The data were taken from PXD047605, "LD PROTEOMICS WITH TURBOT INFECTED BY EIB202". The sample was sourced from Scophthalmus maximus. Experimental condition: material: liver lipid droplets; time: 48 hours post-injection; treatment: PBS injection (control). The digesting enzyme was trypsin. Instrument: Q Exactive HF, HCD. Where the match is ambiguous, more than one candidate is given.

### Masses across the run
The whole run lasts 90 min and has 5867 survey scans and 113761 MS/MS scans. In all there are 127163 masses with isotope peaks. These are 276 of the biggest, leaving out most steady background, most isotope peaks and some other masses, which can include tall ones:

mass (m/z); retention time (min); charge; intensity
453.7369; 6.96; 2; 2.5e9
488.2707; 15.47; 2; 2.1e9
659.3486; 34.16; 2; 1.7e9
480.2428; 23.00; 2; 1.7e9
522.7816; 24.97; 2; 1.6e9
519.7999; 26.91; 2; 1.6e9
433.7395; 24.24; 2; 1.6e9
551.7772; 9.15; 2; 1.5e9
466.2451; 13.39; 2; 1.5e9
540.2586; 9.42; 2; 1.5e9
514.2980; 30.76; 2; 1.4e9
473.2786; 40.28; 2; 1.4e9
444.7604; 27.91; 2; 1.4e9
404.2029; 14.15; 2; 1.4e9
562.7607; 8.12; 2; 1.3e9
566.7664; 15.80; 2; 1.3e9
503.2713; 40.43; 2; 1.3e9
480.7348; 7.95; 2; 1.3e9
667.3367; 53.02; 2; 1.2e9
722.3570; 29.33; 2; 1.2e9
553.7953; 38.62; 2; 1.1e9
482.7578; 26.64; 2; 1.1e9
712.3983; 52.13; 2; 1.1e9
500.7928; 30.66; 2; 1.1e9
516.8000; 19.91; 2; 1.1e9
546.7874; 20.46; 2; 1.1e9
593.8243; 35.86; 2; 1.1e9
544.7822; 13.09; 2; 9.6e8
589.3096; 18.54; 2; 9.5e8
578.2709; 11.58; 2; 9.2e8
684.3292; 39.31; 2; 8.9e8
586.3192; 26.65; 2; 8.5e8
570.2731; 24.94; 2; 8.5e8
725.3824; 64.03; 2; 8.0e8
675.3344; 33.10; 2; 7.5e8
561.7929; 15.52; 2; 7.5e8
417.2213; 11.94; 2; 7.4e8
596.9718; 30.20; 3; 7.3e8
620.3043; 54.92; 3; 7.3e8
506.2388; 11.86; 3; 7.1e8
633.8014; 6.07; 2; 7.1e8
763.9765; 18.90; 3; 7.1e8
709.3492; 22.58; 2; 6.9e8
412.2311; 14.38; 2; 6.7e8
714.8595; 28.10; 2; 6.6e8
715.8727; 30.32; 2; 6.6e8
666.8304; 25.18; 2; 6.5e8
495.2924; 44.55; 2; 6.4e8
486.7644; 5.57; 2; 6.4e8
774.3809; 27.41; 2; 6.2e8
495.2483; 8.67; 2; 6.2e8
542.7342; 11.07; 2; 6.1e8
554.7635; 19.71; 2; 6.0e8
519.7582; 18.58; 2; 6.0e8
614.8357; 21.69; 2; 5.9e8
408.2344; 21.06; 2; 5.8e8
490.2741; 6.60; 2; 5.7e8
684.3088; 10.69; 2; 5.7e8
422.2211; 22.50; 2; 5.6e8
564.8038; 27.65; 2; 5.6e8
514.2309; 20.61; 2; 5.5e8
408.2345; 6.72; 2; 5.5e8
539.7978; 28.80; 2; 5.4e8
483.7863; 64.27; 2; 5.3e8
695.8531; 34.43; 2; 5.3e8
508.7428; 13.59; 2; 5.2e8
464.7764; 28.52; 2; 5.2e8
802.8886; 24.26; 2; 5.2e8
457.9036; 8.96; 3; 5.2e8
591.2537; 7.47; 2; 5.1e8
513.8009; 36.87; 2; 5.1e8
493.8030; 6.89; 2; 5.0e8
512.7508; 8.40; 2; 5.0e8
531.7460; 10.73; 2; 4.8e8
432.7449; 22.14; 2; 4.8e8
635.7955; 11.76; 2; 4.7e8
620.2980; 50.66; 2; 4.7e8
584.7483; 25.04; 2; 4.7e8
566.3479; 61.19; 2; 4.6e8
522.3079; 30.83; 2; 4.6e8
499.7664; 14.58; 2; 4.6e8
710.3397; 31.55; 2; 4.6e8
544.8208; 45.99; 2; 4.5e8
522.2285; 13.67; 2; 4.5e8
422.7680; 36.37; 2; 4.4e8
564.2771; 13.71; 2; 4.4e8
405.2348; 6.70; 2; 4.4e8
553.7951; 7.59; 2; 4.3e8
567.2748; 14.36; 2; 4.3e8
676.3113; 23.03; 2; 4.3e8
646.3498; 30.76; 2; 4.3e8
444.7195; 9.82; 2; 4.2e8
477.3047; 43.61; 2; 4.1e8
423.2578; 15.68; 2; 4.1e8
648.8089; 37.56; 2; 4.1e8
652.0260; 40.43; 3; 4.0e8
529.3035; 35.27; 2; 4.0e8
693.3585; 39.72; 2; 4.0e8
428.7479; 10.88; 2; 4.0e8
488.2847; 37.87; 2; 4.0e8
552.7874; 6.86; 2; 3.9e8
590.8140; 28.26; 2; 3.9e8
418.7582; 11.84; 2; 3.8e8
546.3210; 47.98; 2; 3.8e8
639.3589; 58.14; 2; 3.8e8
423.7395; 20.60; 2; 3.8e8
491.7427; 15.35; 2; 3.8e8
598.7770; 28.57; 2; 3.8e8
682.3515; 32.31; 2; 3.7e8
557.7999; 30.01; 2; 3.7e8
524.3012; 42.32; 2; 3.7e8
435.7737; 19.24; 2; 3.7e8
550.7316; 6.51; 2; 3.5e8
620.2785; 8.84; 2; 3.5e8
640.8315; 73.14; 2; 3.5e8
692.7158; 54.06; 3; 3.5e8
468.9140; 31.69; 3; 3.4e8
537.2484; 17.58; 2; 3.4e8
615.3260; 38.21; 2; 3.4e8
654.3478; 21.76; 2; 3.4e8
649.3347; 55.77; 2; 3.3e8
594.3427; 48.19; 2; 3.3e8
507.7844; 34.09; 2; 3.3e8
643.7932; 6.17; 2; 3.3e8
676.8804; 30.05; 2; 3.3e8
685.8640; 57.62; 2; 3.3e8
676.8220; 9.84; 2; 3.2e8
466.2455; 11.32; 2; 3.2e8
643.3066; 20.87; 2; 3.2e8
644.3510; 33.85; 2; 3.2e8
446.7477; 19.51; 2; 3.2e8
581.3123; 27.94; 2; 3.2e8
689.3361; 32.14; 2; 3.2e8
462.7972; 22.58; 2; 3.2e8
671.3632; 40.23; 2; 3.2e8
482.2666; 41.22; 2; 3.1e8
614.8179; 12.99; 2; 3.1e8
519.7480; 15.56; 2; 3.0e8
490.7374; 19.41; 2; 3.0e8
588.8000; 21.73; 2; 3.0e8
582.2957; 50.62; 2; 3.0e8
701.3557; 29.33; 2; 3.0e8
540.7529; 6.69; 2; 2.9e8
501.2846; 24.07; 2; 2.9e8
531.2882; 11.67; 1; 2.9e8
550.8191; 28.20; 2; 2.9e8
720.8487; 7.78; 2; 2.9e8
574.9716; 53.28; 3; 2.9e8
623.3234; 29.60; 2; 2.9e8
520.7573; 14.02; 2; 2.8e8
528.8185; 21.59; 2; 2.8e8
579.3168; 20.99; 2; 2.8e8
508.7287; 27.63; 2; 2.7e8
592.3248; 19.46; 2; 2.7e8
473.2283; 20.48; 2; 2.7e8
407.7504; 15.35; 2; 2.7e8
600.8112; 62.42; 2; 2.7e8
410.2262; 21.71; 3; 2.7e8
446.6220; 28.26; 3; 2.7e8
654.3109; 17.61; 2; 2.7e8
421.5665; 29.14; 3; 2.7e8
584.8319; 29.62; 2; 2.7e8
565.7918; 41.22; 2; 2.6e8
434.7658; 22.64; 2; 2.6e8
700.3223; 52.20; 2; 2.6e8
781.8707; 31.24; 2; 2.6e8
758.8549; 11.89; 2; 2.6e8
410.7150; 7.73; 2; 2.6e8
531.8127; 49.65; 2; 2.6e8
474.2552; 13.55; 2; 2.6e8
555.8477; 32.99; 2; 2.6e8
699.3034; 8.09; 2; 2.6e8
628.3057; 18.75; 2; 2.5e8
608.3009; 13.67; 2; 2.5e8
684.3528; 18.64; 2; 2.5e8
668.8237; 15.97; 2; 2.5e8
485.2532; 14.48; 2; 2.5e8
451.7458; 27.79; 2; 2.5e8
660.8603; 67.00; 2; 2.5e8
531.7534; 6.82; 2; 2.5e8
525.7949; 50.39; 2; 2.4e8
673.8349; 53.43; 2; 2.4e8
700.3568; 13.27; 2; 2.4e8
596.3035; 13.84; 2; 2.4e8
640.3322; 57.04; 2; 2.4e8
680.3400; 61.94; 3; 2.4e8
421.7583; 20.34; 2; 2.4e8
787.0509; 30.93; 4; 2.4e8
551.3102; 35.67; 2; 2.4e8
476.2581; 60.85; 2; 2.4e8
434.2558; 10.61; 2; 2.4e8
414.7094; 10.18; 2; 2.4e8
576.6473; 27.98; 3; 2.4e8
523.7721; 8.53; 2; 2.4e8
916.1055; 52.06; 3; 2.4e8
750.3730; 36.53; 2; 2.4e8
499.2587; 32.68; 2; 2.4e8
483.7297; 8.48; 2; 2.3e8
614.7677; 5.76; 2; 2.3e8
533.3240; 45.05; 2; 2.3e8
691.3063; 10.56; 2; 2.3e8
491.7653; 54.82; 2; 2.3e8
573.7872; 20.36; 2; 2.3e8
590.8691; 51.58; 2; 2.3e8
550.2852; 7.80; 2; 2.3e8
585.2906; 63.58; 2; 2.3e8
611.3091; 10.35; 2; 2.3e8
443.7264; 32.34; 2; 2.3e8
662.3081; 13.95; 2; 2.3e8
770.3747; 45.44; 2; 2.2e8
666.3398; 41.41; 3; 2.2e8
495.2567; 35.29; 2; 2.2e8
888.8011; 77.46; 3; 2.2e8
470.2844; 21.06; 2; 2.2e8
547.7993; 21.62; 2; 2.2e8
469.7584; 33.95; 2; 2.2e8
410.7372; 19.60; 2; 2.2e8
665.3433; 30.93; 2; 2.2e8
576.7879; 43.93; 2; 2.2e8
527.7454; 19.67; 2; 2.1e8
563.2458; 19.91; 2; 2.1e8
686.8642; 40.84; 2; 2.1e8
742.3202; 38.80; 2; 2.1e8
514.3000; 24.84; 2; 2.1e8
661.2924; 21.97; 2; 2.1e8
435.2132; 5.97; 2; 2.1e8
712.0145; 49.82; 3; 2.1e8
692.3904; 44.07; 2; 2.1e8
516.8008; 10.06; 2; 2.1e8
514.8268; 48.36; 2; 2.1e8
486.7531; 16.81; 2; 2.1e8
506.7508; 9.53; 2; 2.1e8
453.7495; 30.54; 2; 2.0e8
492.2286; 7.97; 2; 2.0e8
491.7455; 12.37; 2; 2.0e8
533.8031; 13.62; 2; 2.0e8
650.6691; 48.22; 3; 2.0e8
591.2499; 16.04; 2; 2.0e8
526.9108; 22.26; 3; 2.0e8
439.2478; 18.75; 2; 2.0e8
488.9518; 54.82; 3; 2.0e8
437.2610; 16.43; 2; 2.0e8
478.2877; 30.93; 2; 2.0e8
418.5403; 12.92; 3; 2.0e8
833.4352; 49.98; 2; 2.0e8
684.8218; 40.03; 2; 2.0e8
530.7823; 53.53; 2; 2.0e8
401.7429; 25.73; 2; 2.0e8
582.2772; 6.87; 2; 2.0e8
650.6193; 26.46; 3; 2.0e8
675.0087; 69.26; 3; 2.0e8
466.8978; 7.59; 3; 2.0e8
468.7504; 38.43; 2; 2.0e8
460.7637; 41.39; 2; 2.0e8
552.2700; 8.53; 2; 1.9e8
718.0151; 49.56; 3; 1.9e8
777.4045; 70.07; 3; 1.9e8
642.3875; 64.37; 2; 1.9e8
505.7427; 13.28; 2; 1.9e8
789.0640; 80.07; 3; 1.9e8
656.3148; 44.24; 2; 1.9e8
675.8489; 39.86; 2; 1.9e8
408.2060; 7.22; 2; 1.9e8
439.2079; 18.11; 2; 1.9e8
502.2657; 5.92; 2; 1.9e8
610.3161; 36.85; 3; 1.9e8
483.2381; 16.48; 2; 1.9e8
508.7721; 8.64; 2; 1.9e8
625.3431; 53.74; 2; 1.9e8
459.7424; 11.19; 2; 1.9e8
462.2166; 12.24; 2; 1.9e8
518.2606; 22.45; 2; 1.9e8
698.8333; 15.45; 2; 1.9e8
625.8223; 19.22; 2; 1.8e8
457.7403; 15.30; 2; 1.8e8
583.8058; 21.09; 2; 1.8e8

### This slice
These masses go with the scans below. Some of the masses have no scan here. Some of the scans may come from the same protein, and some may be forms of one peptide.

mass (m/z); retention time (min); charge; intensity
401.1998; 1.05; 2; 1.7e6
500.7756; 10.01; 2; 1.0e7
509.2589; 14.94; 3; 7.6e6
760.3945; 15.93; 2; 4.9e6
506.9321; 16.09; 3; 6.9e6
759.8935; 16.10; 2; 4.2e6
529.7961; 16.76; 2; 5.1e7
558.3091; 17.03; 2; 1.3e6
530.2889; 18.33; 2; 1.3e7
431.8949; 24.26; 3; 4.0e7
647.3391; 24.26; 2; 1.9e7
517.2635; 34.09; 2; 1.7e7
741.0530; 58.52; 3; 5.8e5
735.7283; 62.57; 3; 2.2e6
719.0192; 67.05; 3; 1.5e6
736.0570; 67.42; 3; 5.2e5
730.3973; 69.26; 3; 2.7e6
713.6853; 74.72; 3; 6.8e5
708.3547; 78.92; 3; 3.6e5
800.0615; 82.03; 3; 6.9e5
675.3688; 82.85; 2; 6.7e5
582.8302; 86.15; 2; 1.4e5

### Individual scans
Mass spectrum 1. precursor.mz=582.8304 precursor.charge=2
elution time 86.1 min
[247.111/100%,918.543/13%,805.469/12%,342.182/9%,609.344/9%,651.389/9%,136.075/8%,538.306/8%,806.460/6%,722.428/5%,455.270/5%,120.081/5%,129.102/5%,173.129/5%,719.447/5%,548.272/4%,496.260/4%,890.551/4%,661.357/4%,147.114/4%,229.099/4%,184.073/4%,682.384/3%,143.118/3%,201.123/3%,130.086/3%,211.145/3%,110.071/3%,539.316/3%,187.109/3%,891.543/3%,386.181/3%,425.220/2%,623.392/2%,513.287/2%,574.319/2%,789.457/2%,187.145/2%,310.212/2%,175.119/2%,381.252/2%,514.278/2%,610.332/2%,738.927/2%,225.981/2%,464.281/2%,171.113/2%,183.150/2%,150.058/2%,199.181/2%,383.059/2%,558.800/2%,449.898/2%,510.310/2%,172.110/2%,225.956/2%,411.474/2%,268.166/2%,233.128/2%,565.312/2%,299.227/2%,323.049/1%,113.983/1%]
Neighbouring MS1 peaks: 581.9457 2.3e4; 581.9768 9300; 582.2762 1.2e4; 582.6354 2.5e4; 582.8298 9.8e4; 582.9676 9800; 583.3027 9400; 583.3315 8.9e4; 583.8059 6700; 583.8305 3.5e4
What it could be:
  IPVPMLPGLPM - 99%
Protein: Electron transfer flavoprotein-ubiquinone oxidoreductase (SMAX5B_019226, A0A2U9C576)
Peak labels:
mz,ion
143.118,int. GL-28
150.058,y1
171.113,int. GL
183.150,a2
211.145,b2
229.099,y2-18
247.111,y2
268.166,int. LPG
310.212,b3
342.182,y3-18
381.252,int. LPGL
425.220,int. PVPM
496.260,int. PMLPG
510.310,a5
514.278,y5
538.306,b5
574.319,prec-17^2+
609.344,int. PMLPGL
623.392,a6
651.389,b6
805.469,b8
890.551,a9
918.543,b9

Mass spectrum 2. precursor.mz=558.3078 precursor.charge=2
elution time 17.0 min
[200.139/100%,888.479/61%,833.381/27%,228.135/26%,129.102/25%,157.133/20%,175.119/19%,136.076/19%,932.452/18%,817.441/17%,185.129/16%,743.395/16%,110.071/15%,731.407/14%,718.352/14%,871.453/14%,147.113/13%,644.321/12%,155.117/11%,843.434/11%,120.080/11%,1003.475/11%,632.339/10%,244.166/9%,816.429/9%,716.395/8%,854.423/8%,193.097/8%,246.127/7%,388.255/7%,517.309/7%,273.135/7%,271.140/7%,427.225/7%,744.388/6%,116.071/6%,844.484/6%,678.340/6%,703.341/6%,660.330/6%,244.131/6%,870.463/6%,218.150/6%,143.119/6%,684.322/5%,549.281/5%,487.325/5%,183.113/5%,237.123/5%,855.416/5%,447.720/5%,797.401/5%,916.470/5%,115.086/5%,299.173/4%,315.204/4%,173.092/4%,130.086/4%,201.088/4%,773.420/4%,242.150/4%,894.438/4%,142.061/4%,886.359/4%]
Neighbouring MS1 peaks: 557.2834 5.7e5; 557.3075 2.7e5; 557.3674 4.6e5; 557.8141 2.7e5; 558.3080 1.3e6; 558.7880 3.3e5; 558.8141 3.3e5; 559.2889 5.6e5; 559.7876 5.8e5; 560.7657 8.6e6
What it could be:
  (+57.02)-GIATNDVGIAK - 70%
  anything else - 30%
Protein: Electron transfer flavoprotein-ubiquinone oxidoreductase (SMAX5B_019226, A0A2U9C576), if the peptide is right
Peak labels:
mz,ion
129.102,y1-18
130.086,y1-17
147.113,y1
200.139,a2
218.150,y2
228.135,b2
242.150,int. GIA
244.166,y5^2+
299.173,b3
388.255,y4
487.325,y5
716.395,y7
817.441,y8
870.463,y9-18
871.453,y9-17
888.479,y9

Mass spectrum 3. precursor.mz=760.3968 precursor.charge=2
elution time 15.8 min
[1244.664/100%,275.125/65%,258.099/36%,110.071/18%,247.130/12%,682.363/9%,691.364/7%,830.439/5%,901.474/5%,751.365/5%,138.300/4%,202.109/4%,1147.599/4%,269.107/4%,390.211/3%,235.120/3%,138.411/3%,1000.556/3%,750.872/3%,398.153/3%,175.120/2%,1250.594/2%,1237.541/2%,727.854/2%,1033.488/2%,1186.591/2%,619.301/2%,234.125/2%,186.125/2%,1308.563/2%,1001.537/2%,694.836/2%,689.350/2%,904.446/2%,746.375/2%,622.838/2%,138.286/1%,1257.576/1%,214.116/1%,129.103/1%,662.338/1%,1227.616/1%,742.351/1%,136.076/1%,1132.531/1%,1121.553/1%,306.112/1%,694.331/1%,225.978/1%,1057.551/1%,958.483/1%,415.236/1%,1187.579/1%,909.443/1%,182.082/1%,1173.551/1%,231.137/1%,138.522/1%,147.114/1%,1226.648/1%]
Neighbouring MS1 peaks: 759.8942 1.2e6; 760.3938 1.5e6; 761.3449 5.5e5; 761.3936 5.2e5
What it could be:
  HHPFVAPTLEGGTR with an M+1 precursor - 99%
Protein: Electron transfer flavoprotein-ubiquinone oxidoreductase (SMAX5B_019226, A0A2U9C576)
Peak labels:
mz,ion
110.071,immonium H
175.120,y1
235.120,int. HP
247.130,a2
275.125,b2
390.211,y4
415.236,int. PFVA
622.838,y12^2+
682.363,y13-18^2+
689.350,b6
691.364,y13^2+
830.439,y8
901.474,y9
1000.556,y10
1147.599,y11
1186.591,b11
1226.648,y12-18
1227.616,y12-17
1244.664,y12

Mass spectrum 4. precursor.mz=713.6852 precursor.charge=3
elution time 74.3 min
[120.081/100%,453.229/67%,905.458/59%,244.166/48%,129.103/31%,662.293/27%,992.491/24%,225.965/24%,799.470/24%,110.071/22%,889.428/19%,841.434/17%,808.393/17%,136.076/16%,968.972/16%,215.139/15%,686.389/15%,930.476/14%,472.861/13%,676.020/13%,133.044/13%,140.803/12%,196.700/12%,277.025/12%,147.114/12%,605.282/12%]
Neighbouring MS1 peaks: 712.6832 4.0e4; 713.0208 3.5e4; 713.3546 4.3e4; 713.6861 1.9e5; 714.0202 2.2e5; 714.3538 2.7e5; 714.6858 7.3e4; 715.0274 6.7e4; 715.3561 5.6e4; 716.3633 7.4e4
What it could be:
  LTFPGGLLMGC(+57.02)SPGFM(+15.99)NVPK - 99%
Protein: Electron transfer flavoprotein-ubiquinone oxidoreductase (SMAX5B_019226, A0A2U9C576)
Peak labels:
mz,ion
120.081,immonium F
129.103,y1-18
133.044,immonium C(cam)
147.114,y1
215.139,b2
244.166,y2
453.229,y8^2+
605.282,y11^2+
662.293,int. PGFM(+15.99)NV
686.389,b7
799.470,b8
808.393,y7
889.428,y17^2+
905.458,y8
992.491,y9

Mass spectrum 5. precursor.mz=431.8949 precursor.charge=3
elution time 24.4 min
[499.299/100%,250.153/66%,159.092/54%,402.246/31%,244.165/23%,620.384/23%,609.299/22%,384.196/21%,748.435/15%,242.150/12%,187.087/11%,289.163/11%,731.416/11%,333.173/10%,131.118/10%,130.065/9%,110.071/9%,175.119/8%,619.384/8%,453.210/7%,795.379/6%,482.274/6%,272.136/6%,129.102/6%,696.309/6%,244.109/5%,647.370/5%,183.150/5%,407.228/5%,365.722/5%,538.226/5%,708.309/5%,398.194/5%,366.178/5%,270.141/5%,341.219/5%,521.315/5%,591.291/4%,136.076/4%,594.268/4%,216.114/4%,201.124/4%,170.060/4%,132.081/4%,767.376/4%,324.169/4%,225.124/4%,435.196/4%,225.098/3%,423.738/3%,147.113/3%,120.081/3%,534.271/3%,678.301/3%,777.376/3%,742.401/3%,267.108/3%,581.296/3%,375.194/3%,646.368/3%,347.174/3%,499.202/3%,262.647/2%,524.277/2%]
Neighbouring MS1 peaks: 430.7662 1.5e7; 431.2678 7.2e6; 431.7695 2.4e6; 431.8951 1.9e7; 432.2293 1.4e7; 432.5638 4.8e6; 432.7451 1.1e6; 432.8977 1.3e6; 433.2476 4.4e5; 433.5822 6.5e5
What it could be:
  VEHSVGWPLNR - 99%
Protein: Electron transfer flavoprotein-ubiquinone oxidoreductase (SMAX5B_019226, A0A2U9C576)
Peak labels:
mz,ion
110.071,immonium H
159.092,immonium W
175.119,y1
201.124,a2
216.114,int. GW-28
225.098,int. HS
244.109,int. GW
250.153,y4^2+
267.108,int. EH
272.136,y2-17
289.163,y2
324.169,int. HSV
366.178,b3
398.194,b7^2+
402.246,y3
435.196,b4-18
453.210,b4
482.274,y4-17
499.299,y4
524.277,y9-18^2+
534.271,b5-18
591.291,b6-18
609.299,b6
742.401,y6
777.376,b7-18
795.379,b7

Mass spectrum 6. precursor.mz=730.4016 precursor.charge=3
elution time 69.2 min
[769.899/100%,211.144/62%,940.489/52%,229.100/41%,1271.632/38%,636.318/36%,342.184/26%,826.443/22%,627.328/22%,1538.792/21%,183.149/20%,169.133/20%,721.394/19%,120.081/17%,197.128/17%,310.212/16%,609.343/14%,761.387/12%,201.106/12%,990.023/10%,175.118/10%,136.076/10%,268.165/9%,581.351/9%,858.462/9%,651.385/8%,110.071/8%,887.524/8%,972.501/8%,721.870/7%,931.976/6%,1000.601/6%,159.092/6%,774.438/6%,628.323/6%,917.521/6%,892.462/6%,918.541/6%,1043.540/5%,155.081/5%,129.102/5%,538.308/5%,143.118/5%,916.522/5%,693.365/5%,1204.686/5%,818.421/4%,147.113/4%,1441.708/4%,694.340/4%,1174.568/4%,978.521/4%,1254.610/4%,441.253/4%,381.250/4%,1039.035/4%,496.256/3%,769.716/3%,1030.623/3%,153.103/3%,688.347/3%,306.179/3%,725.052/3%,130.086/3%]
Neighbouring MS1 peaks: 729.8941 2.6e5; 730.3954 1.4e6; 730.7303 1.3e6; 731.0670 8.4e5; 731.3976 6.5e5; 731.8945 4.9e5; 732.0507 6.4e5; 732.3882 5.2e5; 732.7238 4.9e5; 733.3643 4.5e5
Against scan 1, the neutral mass is about 1024.54 Da heavier. Recurring here: scan 1's b2, b3, b5, b6 and b9. Moved by the same mass: that scan's y1 to 1174.568 (y10 here), y2 to 1271.632 (y11 here), y5 to 1538.792 (y14 here).
What it could be:
  IPVPMLPGLPMANHGNYIVR - 90%
Protein: Electron transfer flavoprotein-ubiquinone oxidoreductase (SMAX5B_019226, A0A2U9C576)
Peak labels:
mz,ion
110.071,immonium H
136.076,immonium Y
155.081,int. PG
169.133,int. PV-28
175.118,y1
183.149,a2
197.128,int. PV
201.106,int. PM-28
211.144,b2
229.100,int. PM
268.165,int. LPG
310.212,b3
342.184,int. PML
381.250,int. LPGL
441.253,int. VPML
496.256,int. PMLPG
538.308,b5
609.343,int. PMLPGL
627.328,y17^3+
636.318,y11^2+
651.385,b6
721.394,y6
761.387,y14-17^2+
769.899,y14^2+
826.443,y15^2+
858.462,y7
918.541,b9
931.976,y17-17^2+
940.489,y17^2+
972.501,y8
990.023,y18^2+
1043.540,y9
1174.568,y10
1254.610,y11-17
1271.632,y11
1538.792,y14

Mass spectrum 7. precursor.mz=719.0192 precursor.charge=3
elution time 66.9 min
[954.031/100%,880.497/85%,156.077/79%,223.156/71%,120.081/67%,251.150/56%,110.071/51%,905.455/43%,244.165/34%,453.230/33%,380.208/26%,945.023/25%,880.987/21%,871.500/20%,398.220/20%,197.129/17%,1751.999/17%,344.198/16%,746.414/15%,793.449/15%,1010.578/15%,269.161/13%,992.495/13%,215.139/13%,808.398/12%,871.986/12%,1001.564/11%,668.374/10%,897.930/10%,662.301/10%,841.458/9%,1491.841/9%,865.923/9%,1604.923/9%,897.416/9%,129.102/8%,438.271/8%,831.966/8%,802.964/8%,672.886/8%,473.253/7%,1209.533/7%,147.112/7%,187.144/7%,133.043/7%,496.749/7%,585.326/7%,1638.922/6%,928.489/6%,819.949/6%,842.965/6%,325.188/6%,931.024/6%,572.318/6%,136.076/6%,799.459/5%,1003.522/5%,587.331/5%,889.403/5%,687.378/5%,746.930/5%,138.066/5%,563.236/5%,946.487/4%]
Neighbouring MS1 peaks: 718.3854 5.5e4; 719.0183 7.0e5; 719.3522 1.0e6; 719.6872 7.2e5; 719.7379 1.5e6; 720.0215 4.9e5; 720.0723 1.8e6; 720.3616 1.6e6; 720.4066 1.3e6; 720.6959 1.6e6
Relative to scan 4, the neutral mass is about 16.00 Da heavier. The peaks in common include scan 4's b2, b8, y1, y2, y7, y8, y8^2+ and y9. Shifted by that mass, divided by the ion's charge: scan 4's y17^2+ to 897.416.
What it could be:
  LTFPGGLLM(+15.99)GC(+57.02)SPGFM(+15.99)NVPK - 99%
Protein: Electron transfer flavoprotein-ubiquinone oxidoreductase (SMAX5B_019226, A0A2U9C576)
Peak labels:
mz,ion
120.081,immonium F
129.102,y1-18
133.043,immonium C(cam)
147.112,y1
187.144,a2
197.129,b2-18
215.139,b2
244.165,y2
325.188,int. PGGL
344.198,b3-18
438.271,int. PGGLL
453.230,y8^2+
496.749,y9^2+
668.374,b7-18
687.378,y6-64
799.459,b8
808.398,y7
841.458,y8-64
897.416,y17^2+
905.455,y8
928.489,b9-18
992.495,y9
1003.522,b10
1209.533,y11

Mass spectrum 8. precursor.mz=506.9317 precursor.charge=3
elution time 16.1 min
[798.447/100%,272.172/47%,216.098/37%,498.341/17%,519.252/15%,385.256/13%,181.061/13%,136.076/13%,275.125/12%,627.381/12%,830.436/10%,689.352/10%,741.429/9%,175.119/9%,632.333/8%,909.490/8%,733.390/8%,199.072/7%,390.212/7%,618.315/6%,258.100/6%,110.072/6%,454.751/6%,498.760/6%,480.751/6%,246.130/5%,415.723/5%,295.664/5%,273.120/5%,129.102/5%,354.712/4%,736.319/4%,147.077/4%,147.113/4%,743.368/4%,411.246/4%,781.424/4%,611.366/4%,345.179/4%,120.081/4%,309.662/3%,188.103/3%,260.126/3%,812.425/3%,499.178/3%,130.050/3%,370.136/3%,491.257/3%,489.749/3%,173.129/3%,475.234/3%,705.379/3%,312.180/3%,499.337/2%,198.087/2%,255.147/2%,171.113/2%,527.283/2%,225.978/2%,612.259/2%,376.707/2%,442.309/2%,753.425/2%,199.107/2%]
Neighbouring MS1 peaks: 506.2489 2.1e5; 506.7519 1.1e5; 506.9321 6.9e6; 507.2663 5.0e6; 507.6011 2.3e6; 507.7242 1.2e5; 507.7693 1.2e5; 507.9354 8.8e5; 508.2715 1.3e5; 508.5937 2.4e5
What it could be:
  HHPFVAPTLEGGTR - 99%
Protein: Electron transfer flavoprotein-ubiquinone oxidoreductase (SMAX5B_019226, A0A2U9C576)
Peak labels:
mz,ion
110.072,immonium H
120.081,immonium F
175.119,y1
260.126,b4^2+
275.125,b2
309.662,b5^2+
345.179,b6^2+
390.212,y4
415.723,y8^2+
519.252,b4
618.315,b5
632.333,y6
689.352,b6
733.390,y7
812.425,y8-18
830.436,y8
Probable co-eluting peptide: SQGNELIPR, charge 2, m/z 507.27; its peaks: b2 216.098, y2 272.172, b3 273.120, y3 385.256, y4 498.341, y5 627.381, y6 741.429, y7 798.447

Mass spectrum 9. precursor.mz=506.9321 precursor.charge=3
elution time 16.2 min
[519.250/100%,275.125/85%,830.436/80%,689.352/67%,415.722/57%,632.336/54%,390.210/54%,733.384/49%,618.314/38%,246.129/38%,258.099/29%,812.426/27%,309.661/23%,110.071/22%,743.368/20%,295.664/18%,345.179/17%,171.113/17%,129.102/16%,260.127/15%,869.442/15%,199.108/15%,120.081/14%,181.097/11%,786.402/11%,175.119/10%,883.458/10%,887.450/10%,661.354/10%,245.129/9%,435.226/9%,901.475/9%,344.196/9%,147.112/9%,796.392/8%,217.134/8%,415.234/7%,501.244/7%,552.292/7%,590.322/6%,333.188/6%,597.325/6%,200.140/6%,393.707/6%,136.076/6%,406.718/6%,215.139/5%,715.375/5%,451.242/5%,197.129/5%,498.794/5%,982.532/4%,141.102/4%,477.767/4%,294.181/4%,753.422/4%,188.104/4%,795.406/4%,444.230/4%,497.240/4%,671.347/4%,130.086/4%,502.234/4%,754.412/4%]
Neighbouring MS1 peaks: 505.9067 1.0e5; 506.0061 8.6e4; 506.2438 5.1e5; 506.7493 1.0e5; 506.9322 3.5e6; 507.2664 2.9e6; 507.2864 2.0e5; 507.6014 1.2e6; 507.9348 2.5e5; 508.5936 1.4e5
The same precursor as scan 8 and at about the same time. Recurring here: that scan's b6, b6^2+, y1, y4, y6, y7, y8 and y8^2+.
What it could be:
  HHPFVAPTLEGGTR - 99%
Protein: Electron transfer flavoprotein-ubiquinone oxidoreductase (SMAX5B_019226, A0A2U9C576)
Peak labels:
mz,ion
110.071,immonium H
120.081,immonium F
171.113,int. VA
175.119,y1
181.097,int. PT-18
197.129,int. TL-18
199.108,int. PT
215.139,int. TL
217.134,int. PF-28
245.129,int. PF
260.127,b4^2+
275.125,b2
309.661,b5^2+
333.188,y3
344.196,int. PFV
345.179,b6^2+
390.210,y4
393.707,b7^2+
406.718,y8-18^2+
415.234,int. PFVA
415.722,y8^2+
435.226,b8-18^2+
444.230,b8^2+
451.242,y9^2+
519.250,b4
590.322,a5
618.314,b5
632.336,y6
661.354,a6
671.347,b6-18
689.352,b6
715.375,y7-18
733.384,y7
786.402,b7
812.426,y8-18
830.436,y8
869.442,b8-18
883.458,y9-18
887.450,b8
901.475,y9
982.532,b9-18

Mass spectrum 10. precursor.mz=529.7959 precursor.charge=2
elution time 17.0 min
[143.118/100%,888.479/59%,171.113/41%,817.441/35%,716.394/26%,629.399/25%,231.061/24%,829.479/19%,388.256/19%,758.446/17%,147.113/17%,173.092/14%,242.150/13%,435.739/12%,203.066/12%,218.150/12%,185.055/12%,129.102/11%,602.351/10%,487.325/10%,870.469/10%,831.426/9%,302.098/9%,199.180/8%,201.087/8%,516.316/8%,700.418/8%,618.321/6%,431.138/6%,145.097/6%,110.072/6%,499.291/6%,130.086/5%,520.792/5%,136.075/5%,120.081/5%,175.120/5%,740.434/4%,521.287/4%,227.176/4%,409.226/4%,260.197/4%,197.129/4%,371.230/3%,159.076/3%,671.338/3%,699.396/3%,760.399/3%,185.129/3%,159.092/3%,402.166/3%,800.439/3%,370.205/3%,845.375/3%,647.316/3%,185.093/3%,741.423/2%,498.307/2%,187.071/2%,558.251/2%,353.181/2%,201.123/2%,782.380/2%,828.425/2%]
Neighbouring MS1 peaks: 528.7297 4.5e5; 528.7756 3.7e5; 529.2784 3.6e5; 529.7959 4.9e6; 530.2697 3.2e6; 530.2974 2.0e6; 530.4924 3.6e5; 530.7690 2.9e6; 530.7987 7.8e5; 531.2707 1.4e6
What it could be:
  GIATNDVGIAK - 99%
Protein: Electron transfer flavoprotein-ubiquinone oxidoreductase (SMAX5B_019226, A0A2U9C576)
Peak labels:
mz,ion
129.102,y1-18
130.086,y1-17
143.118,a2
145.097,int. AT-28
147.113,y1
171.113,b2
173.092,int. AT
185.129,int. IA
201.123,y2-17
218.150,y2
242.150,b3
371.230,y4-17
388.256,y4
409.226,y8^2+
435.739,y9-18^2+
487.325,y5
520.792,prec-18^2+
521.287,prec-17^2+
602.351,y6
671.338,b7
716.394,y7
817.441,y8
870.469,y9-18
888.479,y9
Probable co-eluting peptide: DDAELQQLK, charge 2, m/z 530.27; its peaks: b2 231.061, y2 260.197, b3 302.098, b4 431.138, y4 516.316, y5 629.399, y6 758.446, y7 829.479

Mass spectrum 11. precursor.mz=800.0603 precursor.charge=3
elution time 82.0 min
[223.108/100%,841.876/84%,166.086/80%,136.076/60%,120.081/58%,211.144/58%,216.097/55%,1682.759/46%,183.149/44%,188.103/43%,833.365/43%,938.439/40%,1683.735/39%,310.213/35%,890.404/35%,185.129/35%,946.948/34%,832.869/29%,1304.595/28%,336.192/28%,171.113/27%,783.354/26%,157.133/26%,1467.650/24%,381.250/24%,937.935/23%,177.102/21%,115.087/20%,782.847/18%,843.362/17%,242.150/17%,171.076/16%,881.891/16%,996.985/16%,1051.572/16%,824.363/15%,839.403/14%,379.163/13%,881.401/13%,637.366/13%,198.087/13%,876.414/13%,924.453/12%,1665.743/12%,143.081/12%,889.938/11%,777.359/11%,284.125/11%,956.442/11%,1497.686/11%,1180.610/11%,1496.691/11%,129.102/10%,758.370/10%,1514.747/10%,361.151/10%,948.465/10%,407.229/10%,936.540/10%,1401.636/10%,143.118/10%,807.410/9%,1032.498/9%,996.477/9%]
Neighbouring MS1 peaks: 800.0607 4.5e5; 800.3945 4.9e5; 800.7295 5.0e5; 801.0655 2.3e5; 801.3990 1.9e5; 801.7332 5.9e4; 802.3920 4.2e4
What it could be:
  NTYGGSFLYHLNEGEPLVALGF - 99%
Protein: Electron transfer flavoprotein-ubiquinone oxidoreductase (SMAX5B_019226, A0A2U9C576)
Peak labels:
mz,ion
120.081,immonium F
136.076,immonium Y
143.118,int. VA-28
157.133,int. AL-28
166.086,y1
171.113,int. VA
183.149,int. PL-28
185.129,int. AL
188.103,a2
198.087,b2-18
211.144,int. PL
216.097,b2
223.108,y2
242.150,int. ALG
284.125,int. GEP
310.213,int. PLV
336.192,y3
361.151,b3-18
379.163,b3
381.250,int. PLVA
407.229,y4
777.359,b14^2+
832.869,b15-18^2+
833.365,b15-17^2+
841.876,b15^2+
881.401,b16-18^2+
881.891,b16-17^2+
890.404,b16^2+
937.935,b17-18^2+
938.439,b17-17^2+
946.948,b17^2+
996.477,b18^2+
996.985,b18^2+ iso1
1496.691,b13
1497.686,b13 iso1
1682.759,b15

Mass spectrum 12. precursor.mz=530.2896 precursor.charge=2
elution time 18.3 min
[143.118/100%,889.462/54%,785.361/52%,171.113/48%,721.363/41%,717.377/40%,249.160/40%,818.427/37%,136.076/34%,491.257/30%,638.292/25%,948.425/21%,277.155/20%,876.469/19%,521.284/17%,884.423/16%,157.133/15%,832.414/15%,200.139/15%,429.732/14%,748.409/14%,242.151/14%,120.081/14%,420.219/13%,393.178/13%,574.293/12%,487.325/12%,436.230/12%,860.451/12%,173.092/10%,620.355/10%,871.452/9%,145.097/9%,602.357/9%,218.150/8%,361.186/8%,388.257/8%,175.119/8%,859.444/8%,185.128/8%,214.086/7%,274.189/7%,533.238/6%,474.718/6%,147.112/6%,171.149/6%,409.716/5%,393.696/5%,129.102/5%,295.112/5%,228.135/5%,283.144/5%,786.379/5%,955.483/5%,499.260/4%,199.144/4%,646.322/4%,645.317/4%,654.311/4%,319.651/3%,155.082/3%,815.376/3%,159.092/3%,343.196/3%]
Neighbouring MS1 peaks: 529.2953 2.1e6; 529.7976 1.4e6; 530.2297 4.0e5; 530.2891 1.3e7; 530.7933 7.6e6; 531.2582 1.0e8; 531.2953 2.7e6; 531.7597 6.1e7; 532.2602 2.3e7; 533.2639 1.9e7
Compared with scan 10, this peptide measures about 0.99 Da heavier. Shared peaks include that scan's b2, b3, y1, y2, y4, y5 and y6. Shifted by that mass, divided by the ion's charge: scan 10's y7 to 717.377, y8 to 818.427, y8^2+ to 409.716, y9 to 889.462.
What it could be:
  GIATN(+0.98)DVGIAK - 99%
Protein: Electron transfer flavoprotein-ubiquinone oxidoreductase (SMAX5B_019226, A0A2U9C576)
Peak labels:
mz,ion
129.102,y1-18
143.118,a2
147.112,y1
171.113,b2
200.139,y2-18
218.150,y2
242.151,b3
343.196,b4
388.257,y4
409.716,y8^2+
436.230,y9-18^2+
487.325,y5
521.284,prec-18^2+
602.357,y6
654.311,b7-18
717.377,y7
818.427,y8
871.452,y9-18
889.462,y9

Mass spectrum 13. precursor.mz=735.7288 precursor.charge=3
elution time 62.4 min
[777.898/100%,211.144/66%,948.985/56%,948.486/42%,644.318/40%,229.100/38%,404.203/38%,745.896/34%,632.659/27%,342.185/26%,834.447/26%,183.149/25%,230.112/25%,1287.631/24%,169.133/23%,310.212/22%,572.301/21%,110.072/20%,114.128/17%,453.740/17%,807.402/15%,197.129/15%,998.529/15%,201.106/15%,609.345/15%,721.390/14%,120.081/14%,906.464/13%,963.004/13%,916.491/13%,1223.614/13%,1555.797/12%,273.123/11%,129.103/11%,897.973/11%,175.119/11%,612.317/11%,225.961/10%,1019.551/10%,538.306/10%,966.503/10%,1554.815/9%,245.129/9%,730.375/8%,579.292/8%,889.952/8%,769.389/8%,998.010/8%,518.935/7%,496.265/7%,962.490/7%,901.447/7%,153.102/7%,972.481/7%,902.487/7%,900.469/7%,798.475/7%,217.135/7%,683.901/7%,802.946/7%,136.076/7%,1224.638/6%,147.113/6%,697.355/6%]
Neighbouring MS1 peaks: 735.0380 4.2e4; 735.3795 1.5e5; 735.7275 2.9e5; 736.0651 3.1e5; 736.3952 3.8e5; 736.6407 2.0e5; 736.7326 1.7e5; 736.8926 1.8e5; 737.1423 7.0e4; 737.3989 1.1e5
Relative to scan 6, this peptide measures about 15.98 Da heavier. Recurring here: that scan's b2, b3, b5, y1 and y6. Shifted by that mass, divided by the ion's charge: that scan's y11 to 1287.631, y11^2+ to 644.318, y14^2+ to 777.898, y15^2+ to 834.447, y17^2+ to 948.486.
What it could be:
  IPVPMLPGLPM(+15.99)ANHGNYIVR - 90%
Protein: Electron transfer flavoprotein-ubiquinone oxidoreductase (SMAX5B_019226, A0A2U9C576)
Peak labels:
mz,ion
110.072,immonium H
136.076,immonium Y
169.133,int. PV-28
175.119,y1
183.149,a2
197.129,int. PV
201.106,int. PM-28
211.144,b2
229.100,int. PM
310.212,b3
342.185,int. PML
538.306,b5
609.345,int. PMLPGL
612.317,y11-64^2+
632.659,y17^3+
644.318,y11^2+
721.390,y6
745.896,y14-64^2+
769.389,y14-17^2+
777.898,y14^2+
834.447,y15^2+
901.447,b17-17^2+
916.491,y17-64^2+
948.486,y17^2+
948.985,y17^2+ iso1
966.503,b18^2+
998.010,y18^2+
1287.631,y11

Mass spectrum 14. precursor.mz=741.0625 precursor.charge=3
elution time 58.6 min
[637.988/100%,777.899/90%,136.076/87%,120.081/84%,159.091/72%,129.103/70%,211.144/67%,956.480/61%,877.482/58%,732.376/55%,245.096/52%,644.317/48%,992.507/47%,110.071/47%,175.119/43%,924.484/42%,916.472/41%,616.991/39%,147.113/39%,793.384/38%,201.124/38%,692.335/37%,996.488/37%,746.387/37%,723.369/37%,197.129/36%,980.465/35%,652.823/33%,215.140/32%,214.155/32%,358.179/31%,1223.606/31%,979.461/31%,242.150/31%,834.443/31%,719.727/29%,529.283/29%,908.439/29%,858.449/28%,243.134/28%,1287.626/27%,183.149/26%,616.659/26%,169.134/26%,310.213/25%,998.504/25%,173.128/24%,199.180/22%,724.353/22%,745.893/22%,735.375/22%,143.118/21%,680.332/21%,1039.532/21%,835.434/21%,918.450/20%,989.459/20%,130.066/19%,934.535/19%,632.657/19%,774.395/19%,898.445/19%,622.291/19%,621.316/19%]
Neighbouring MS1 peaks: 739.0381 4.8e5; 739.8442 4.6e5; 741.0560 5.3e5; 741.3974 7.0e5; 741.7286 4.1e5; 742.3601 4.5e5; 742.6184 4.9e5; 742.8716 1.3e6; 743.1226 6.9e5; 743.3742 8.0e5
Relative to scan 13, this peptide measures about 16.00 Da heavier. The peaks in common include scan 13's b2, b3, y1, y11, y11^2+, y14^2+ and y15^2+. Shifted by that mass, divided by the ion's charge: that scan's y17^2+ to 956.480, y17^3+ to 637.988.
What it could be:
  IPVPM(+15.99)LPGLPM(+15.99)ANHGNYIVR - 90%
Protein: Electron transfer flavoprotein-ubiquinone oxidoreductase (SMAX5B_019226, A0A2U9C576)
Peak labels:
mz,ion
110.071,immonium H
136.076,immonium Y
175.119,y1
183.149,a2
211.144,b2
310.213,b3
358.179,int. PM(+15.99)L
637.988,y17^3+
644.317,y11^2+
719.727,prec-64^3+
735.375,prec-17^3+
745.893,y14-64^2+
777.899,y14^2+
834.443,y15^2+
858.449,y7
924.484,y17-64^2+
934.535,b9
956.480,y17^2+
1287.626,y11

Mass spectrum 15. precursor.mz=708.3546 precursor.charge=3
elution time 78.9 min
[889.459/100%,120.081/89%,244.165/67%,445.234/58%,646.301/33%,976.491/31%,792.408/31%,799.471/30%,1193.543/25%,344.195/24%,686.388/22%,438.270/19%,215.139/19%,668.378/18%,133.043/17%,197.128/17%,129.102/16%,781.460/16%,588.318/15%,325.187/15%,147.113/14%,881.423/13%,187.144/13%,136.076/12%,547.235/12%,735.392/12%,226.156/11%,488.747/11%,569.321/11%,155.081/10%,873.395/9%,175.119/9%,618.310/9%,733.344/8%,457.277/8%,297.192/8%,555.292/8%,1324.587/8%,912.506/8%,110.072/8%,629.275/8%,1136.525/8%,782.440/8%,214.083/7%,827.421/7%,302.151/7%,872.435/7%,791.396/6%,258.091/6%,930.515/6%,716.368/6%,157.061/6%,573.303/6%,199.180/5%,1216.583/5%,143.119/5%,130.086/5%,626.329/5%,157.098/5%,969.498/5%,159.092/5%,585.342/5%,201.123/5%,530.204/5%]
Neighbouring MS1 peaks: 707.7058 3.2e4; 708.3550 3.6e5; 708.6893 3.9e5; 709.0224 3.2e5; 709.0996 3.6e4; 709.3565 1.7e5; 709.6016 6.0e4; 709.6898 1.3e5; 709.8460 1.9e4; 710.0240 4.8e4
Against scan 4, this peptide measures about 15.99 Da lighter. The peaks in common include that scan's b2, b7, b8, y1 and y2. Moved by the same mass, divided by the ion's charge: that scan's y7 to 792.408, y8 to 889.459, y8^2+ to 445.234, y9 to 976.491, y17^2+ to 881.423.
What it could be:
  LTFPGGLLMGC(+57.02)SPGFMNVPK - 99%
Protein: Electron transfer flavoprotein-ubiquinone oxidoreductase (SMAX5B_019226, A0A2U9C576)
Peak labels:
mz,ion
120.081,immonium F
129.102,y1-18
130.086,y1-17
133.043,immonium C(cam)
147.113,y1
155.081,int. PG
187.144,a2
197.128,b2-18
215.139,b2
226.156,y2-18
244.165,y2
302.151,int. FPG
325.187,int. PGGL
344.195,b3-18
438.270,int. PGGLL
445.234,y8^2+
457.277,y4
488.747,y9^2+
547.235,int. PGFMN
555.292,b6-18
573.303,b6
588.318,y5
646.301,int. PGFMNV
668.378,b7-18
686.388,b7
735.392,y6
781.460,b8-18
792.408,y7
799.471,b8
872.435,y8-17
881.423,y17^2+
889.459,y8
912.506,b9-18
930.515,b9
976.491,y9
1136.525,y10
1193.543,y11
1216.583,b12-18
1324.587,y12

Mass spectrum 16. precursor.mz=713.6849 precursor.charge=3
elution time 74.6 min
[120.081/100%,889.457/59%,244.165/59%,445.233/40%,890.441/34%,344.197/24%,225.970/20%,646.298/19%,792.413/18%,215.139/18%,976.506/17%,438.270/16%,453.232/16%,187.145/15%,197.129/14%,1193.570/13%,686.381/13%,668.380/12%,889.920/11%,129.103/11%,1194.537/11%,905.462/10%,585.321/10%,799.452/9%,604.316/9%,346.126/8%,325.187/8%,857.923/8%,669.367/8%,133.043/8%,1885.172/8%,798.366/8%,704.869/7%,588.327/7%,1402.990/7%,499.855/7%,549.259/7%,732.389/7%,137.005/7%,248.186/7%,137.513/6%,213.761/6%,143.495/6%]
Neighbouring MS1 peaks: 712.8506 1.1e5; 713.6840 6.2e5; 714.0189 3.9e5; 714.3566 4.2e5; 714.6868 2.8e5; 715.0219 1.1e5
The same precursor as scan 4 and at about the same time. A modification may sit on another residue here, which would move the fragments between the two sites. Shared peaks include that scan's b2, b7 and y2.
What it could be:
  LTFPGGLLM(+15.99)GC(+57.02)SPGFMNVPK - 90%
Protein: Electron transfer flavoprotein-ubiquinone oxidoreductase (SMAX5B_019226, A0A2U9C576)
Peak labels:
mz,ion
120.081,immonium F
129.103,y1-18
133.043,immonium C(cam)
187.145,a2
197.129,b2-18
215.139,b2
244.165,y2
325.187,int. PGGL
344.197,b3-18
438.270,int. PGGLL
445.233,y8^2+
588.327,y5
646.298,int. PGFMNV
668.380,b7-18
686.381,b7
792.413,y7
889.457,y8
976.506,y9

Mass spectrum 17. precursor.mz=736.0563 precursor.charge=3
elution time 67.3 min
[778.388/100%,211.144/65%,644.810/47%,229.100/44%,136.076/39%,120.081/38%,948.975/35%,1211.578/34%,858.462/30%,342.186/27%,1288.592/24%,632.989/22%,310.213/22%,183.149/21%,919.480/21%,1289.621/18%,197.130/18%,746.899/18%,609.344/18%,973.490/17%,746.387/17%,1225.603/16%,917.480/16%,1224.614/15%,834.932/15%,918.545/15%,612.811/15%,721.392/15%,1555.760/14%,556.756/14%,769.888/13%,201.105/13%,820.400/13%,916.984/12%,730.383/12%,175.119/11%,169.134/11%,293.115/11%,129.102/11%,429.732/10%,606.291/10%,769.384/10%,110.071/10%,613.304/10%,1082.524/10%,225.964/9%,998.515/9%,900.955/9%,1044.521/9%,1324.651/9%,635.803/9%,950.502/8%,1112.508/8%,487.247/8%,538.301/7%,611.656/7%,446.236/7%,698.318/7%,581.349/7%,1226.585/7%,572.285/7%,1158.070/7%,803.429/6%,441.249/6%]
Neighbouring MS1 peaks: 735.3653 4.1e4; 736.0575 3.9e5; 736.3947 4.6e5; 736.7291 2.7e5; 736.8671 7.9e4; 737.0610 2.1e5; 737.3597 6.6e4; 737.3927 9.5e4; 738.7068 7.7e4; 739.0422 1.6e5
Against scan 13, the neutral mass is about 0.98 Da heavier. Shared peaks include scan 13's b2, b3, b5, y1 and y6. Shifted by that mass, divided by the ion's charge: scan 13's y11 to 1288.592, y11^2+ to 644.810, y14^2+ to 778.388, y15^2+ to 834.932, y17^2+ to 948.975.
What it could be:
  IPVPMLPGLPM(+15.99)AN(+0.98)HGNYIVR - 95%
Protein: Electron transfer flavoprotein-ubiquinone oxidoreductase (SMAX5B_019226, A0A2U9C576)
Peak labels:
mz,ion
110.071,immonium H
136.076,immonium Y
169.134,int. PV-28
175.119,y1
183.149,a2
197.130,int. PV
201.105,int. PM-28
211.144,b2
229.100,int. PM
310.213,b3
342.186,int. PML
429.732,y7^2+
487.247,y8^2+
538.301,b5
609.344,int. PMLPGL
612.811,y11-64^2+
632.989,y17^3+
644.810,y11^2+
721.392,y6
730.383,prec-17^3+
746.387,y14-64^2+
778.388,y14^2+
820.400,b16-17^2+
834.932,y15^2+
858.462,y7
918.545,b9
948.975,y17^2+
973.490,y8
998.515,y18^2+
1044.521,y9
1224.614,y11-64
1288.592,y11
1555.760,y14

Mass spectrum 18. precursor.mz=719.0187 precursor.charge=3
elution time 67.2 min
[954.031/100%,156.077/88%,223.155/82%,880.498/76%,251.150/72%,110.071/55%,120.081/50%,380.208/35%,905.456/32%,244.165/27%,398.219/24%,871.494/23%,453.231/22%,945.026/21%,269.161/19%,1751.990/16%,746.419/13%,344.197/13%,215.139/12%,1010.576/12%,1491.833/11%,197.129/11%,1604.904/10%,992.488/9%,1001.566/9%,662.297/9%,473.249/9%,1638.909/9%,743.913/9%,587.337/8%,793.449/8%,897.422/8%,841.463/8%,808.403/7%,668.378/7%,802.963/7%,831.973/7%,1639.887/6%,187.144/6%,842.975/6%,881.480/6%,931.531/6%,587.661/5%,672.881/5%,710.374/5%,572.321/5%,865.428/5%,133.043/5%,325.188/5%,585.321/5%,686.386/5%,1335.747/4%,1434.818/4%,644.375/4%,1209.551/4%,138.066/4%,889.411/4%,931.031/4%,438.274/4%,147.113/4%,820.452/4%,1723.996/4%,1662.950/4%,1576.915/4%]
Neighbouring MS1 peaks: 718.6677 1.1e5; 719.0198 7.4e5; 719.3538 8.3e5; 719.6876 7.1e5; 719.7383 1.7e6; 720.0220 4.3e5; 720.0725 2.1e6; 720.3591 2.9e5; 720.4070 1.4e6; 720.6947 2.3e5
Same precursor as scan 7 and at about the same time. Recurring here: scan 7's b2, y1, y2, y7, y8, y8^2+, y9 and y17^2+.
What it could be:
  LTFPGGLLM(+15.99)GC(+57.02)SPGFM(+15.99)NVPK - 90%
Protein: Electron transfer flavoprotein-ubiquinone oxidoreductase (SMAX5B_019226, A0A2U9C576)
Peak labels:
mz,ion
120.081,immonium F
133.043,immonium C(cam)
147.113,y1
187.144,a2
197.129,b2-18
215.139,b2
244.165,y2
325.188,int. PGGL
344.197,b3-18
438.274,int. PGGLL
453.231,y8^2+
662.297,int. PGFM(+15.99)NV
668.378,b7-18
686.386,b7
808.403,y7
865.428,y17-64^2+
897.422,y17^2+
905.456,y8
992.488,y9

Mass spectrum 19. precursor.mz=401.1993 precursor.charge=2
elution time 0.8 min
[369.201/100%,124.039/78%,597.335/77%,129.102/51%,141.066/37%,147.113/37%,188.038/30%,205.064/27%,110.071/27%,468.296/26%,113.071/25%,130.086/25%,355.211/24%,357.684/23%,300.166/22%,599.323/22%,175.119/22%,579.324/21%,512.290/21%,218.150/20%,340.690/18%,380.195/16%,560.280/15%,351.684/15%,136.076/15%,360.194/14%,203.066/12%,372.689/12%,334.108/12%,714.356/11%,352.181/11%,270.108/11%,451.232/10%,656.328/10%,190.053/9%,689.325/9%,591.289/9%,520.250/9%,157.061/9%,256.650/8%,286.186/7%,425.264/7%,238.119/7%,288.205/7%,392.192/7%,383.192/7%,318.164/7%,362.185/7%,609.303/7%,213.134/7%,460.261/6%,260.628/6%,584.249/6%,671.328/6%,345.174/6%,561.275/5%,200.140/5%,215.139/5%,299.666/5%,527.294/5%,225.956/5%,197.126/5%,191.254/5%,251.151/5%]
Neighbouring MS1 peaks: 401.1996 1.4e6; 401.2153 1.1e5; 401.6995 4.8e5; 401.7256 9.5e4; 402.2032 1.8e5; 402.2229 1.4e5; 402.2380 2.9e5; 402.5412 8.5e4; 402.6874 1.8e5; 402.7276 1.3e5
What it could be:
  GM(+15.99)ELHAK - 99%
Protein: Electron transfer flavoprotein-ubiquinone oxidoreductase (SMAX5B_019226, A0A2U9C576)
Peak labels:
mz,ion
110.071,immonium H
129.102,y1-18
130.086,y1-17
141.066,b2-64
147.113,y1
200.140,y2-18
205.064,b2
218.150,y2
270.108,b3-64
334.108,b3
340.690,y6-64^2+
355.211,y3
362.185,int. ELH-18
369.201,prec-64^2+
372.689,y6^2+
380.195,int. ELH
383.192,b4-64
392.192,prec-18^2+
451.232,int. ELHA
468.296,y4
520.250,b5-64
579.324,y5-18
584.249,b5
591.289,b6-64
597.335,y5

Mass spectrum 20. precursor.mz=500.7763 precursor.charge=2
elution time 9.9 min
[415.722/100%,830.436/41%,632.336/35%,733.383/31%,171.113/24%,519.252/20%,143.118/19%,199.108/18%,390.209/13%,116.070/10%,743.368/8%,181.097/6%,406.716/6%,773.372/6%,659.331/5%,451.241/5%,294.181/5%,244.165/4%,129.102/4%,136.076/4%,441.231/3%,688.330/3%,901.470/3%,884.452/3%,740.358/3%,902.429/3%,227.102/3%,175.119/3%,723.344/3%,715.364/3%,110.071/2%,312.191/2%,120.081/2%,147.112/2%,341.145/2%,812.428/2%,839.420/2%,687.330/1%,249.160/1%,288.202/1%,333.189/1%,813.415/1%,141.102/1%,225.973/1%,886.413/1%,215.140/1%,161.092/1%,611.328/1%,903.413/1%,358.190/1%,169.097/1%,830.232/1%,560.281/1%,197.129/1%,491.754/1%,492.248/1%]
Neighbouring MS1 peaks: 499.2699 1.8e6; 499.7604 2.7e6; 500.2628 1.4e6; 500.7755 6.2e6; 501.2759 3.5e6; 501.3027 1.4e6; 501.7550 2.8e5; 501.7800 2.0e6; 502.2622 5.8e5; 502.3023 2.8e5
Compared with scan 8, this peptide measures about 518.24 Da lighter. The peaks in common include that scan's y1, y4, y6, y7, y8 and y8^2+. Moved by the same mass: that scan's b6 to 171.113 (b2 here).
What it could be:
  VAPTLEGGTR - 99%
Protein: Electron transfer flavoprotein-ubiquinone oxidoreductase (SMAX5B_019226, A0A2U9C576)
Peak labels:
mz,ion
141.102,int. AP-28
143.118,a2
169.097,int. AP
171.113,b2
175.119,y1
181.097,int. PT-18
197.129,int. TL-18
199.108,int. PT
215.140,int. TL
294.181,int. PTL-18
312.191,int. PTL
333.189,y3
358.190,y7-18^2+
390.209,y4
406.716,y8-18^2+
415.722,y8^2+
441.231,int. PTLE
451.241,y9^2+
519.252,y5
632.336,y6
733.383,y7
812.428,y8-18
813.415,y8-17
830.436,y8
884.452,y9-17
901.470,y9

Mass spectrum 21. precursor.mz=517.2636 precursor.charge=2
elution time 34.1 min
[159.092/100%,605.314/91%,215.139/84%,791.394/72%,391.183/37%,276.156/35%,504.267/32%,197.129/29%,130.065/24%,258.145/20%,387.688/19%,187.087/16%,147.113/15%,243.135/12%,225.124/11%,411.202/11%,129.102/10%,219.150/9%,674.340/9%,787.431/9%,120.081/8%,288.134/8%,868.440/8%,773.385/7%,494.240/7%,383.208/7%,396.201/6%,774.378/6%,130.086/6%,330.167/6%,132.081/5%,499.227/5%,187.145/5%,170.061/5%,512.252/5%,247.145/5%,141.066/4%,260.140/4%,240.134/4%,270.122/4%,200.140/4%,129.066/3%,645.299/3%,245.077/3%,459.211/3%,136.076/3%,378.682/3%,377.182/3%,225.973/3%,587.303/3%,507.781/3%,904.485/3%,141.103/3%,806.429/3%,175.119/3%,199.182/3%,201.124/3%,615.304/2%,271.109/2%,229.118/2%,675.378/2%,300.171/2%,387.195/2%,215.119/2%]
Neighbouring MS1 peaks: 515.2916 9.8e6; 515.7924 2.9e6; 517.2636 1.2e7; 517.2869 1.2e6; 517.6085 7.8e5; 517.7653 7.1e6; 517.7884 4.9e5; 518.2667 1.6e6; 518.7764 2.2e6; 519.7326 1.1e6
What it could be:
  ELWTIDEK - 99%
Protein: Electron transfer flavoprotein-ubiquinone oxidoreductase (SMAX5B_019226, A0A2U9C576)
Peak labels:
mz,ion
129.102,y1-18
130.086,y1-17
147.113,y1
159.092,immonium W
201.124,int. ID-28
215.139,a2
225.124,b2-18
229.118,int. ID
243.135,b2
245.077,int. DE
258.145,y2-18
260.140,int. WT-28
270.122,int. WT-18
276.156,y2
288.134,int. WT
300.171,int. LW
330.167,int. TID
387.195,y6-18^2+
387.688,y6-17^2+
391.183,y3
396.201,y6^2+
411.202,b3-18
459.211,int. TIDE
504.267,y4
512.252,b4-18
587.303,y5-18
605.314,y5
773.385,y6-18
791.394,y6
904.485,y7

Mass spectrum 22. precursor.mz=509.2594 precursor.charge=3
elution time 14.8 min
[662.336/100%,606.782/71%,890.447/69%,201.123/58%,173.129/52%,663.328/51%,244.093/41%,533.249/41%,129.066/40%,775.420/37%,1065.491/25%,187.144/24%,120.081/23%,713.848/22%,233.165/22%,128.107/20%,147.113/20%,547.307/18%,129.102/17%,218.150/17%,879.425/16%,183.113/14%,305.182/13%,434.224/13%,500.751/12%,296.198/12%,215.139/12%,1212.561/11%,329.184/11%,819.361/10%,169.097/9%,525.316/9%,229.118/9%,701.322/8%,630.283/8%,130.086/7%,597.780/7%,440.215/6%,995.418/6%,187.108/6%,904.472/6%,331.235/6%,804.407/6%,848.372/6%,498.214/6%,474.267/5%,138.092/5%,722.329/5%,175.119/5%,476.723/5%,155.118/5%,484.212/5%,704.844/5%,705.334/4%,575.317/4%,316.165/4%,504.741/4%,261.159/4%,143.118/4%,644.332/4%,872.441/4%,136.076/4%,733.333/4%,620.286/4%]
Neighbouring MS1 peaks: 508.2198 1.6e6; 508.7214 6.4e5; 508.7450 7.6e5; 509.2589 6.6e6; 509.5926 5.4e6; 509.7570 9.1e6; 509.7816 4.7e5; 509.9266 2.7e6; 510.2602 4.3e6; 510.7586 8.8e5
What it could be:
  VTLFGEGC(+57.02)HGHLAK - 99%
Protein: Electron transfer flavoprotein-ubiquinone oxidoreductase (SMAX5B_019226, A0A2U9C576)
Peak labels:
mz,ion
120.081,immonium F
129.102,y1-18
130.086,y1-17
147.113,y1
173.129,a2
183.113,b2-18
187.144,int. TL-28
201.123,b2
215.139,int. TL
218.150,y2
233.165,int. LF-28
244.093,int. GEG
261.159,int. LF
296.198,b3-18
331.235,y3
440.215,y8^2+
504.741,y9^2+
525.316,y5
533.249,y10^2+
597.780,y11-18^2+
606.782,y11^2+
663.328,y12^2+
704.844,y13-18^2+
705.334,y13-17^2+
713.848,y13^2+
879.425,y8
1065.491,y10
1212.561,y11

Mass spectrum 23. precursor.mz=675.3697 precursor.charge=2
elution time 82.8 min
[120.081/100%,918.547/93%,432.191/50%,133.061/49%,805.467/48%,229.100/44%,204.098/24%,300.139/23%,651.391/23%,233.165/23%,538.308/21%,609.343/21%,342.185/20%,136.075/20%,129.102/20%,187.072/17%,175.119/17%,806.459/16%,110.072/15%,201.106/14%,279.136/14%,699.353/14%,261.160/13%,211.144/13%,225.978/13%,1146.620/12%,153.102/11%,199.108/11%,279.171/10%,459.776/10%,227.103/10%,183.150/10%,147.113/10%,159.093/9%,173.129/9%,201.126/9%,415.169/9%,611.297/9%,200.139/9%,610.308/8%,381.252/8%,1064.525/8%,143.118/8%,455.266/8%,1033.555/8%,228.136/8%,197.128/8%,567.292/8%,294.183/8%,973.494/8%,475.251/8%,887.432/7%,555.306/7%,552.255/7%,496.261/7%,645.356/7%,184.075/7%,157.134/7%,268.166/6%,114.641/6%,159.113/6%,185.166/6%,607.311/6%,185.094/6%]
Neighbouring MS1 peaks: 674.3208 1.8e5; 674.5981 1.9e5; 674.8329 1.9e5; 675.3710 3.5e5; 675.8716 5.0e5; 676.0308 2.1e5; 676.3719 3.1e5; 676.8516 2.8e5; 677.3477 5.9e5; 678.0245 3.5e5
Against scan 1, this peptide measures about 185.08 Da heavier. Recurring here: that scan's b2, b5, b6, b8 and b9. Moved by the same mass: scan 1's y2 to 432.191 (y4 here), y5 to 699.353 (y7 here).
What it could be:
  IPVPMLPGLPMAN - 99%
Protein: Electron transfer flavoprotein-ubiquinone oxidoreductase (SMAX5B_019226, A0A2U9C576)
Peak labels:
mz,ion
133.061,y1
183.150,a2
187.072,y2-17
204.098,y2
211.144,b2
268.166,int. LPG
294.183,int. PVP
300.139,int. PMA
342.185,int. PML
381.252,int. LPGL
415.169,y4-17
432.191,y4
496.261,int. PMLPG
538.308,b5
567.292,int. PGLPMA
609.343,int. PMLPGL
651.391,b6
699.353,y7
805.467,b8
918.547,b9

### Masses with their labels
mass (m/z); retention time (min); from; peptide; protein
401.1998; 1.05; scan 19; GM(+15.99)ELHAK; Electron transfer flavoprotein-ubiquinone oxidoreductase (A0A2U9C576)
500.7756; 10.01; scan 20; VAPTLEGGTR; Electron transfer flavoprotein-ubiquinone oxidoreductase (A0A2U9C576)
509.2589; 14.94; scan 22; VTLFGEGC(+57.02)HGHLAK; Electron transfer flavoprotein-ubiquinone oxidoreductase (A0A2U9C576)
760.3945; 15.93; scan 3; HHPFVAPTLEGGTR with an M+1 precursor; Electron transfer flavoprotein-ubiquinone oxidoreductase (A0A2U9C576)
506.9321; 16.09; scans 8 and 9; HHPFVAPTLEGGTR; Electron transfer flavoprotein-ubiquinone oxidoreductase (A0A2U9C576)
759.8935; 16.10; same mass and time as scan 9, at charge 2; HHPFVAPTLEGGTR; Electron transfer flavoprotein-ubiquinone oxidoreductase (A0A2U9C576)
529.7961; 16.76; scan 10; GIATNDVGIAK; Electron transfer flavoprotein-ubiquinone oxidoreductase (A0A2U9C576)
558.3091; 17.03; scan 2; (+57.02)-GIATNDVGIAK (uncertain); Electron transfer flavoprotein-ubiquinone oxidoreductase (A0A2U9C576), if the peptide is right
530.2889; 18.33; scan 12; GIATN(+0.98)DVGIAK; Electron transfer flavoprotein-ubiquinone oxidoreductase (A0A2U9C576)
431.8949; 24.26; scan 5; VEHSVGWPLNR; Electron transfer flavoprotein-ubiquinone oxidoreductase (A0A2U9C576)
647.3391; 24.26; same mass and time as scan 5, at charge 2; VEHSVGWPLNR; Electron transfer flavoprotein-ubiquinone oxidoreductase (A0A2U9C576)
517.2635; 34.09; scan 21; ELWTIDEK; Electron transfer flavoprotein-ubiquinone oxidoreductase (A0A2U9C576)
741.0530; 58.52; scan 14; IPVPM(+15.99)LPGLPM(+15.99)ANHGNYIVR; Electron transfer flavoprotein-ubiquinone oxidoreductase (A0A2U9C576)
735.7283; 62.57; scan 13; IPVPMLPGLPM(+15.99)ANHGNYIVR; Electron transfer flavoprotein-ubiquinone oxidoreductase (A0A2U9C576)
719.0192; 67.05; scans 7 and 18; LTFPGGLLM(+15.99)GC(+57.02)SPGFM(+15.99)NVPK; Electron transfer flavoprotein-ubiquinone oxidoreductase (A0A2U9C576)
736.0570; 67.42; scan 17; IPVPMLPGLPM(+15.99)AN(+0.98)HGNYIVR; Electron transfer flavoprotein-ubiquinone oxidoreductase (A0A2U9C576)
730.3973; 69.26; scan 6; IPVPMLPGLPMANHGNYIVR; Electron transfer flavoprotein-ubiquinone oxidoreductase (A0A2U9C576)
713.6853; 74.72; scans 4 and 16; LTFPGGLLMGC(+57.02)SPGFM(+15.99)NVPK; Electron transfer flavoprotein-ubiquinone oxidoreductase (A0A2U9C576)
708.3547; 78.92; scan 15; LTFPGGLLMGC(+57.02)SPGFMNVPK; Electron transfer flavoprotein-ubiquinone oxidoreductase (A0A2U9C576)
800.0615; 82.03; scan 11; NTYGGSFLYHLNEGEPLVALGF; Electron transfer flavoprotein-ubiquinone oxidoreductase (A0A2U9C576)
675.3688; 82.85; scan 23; IPVPMLPGLPMAN; Electron transfer flavoprotein-ubiquinone oxidoreductase (A0A2U9C576)
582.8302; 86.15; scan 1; IPVPMLPGLPM; Electron transfer flavoprotein-ubiquinone oxidoreductase (A0A2U9C576)

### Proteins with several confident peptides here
- Scans 1, 3, 4, 5, 6, 7, 8, 9, 10, 11, 12, 13, 14, 15, 16, 17, 18, 19, 20, 21, 22 and 23: 12 peptides of Electron transfer flavoprotein-ubiquinone oxidoreductase (SMAX5B_019226, A0A2U9C576). These scans cover residues 191-210, 248-258, 269-289, 312-319, 326-358, 380-393 and 412-431 of its 652 residues. Scan 2 may belong here too.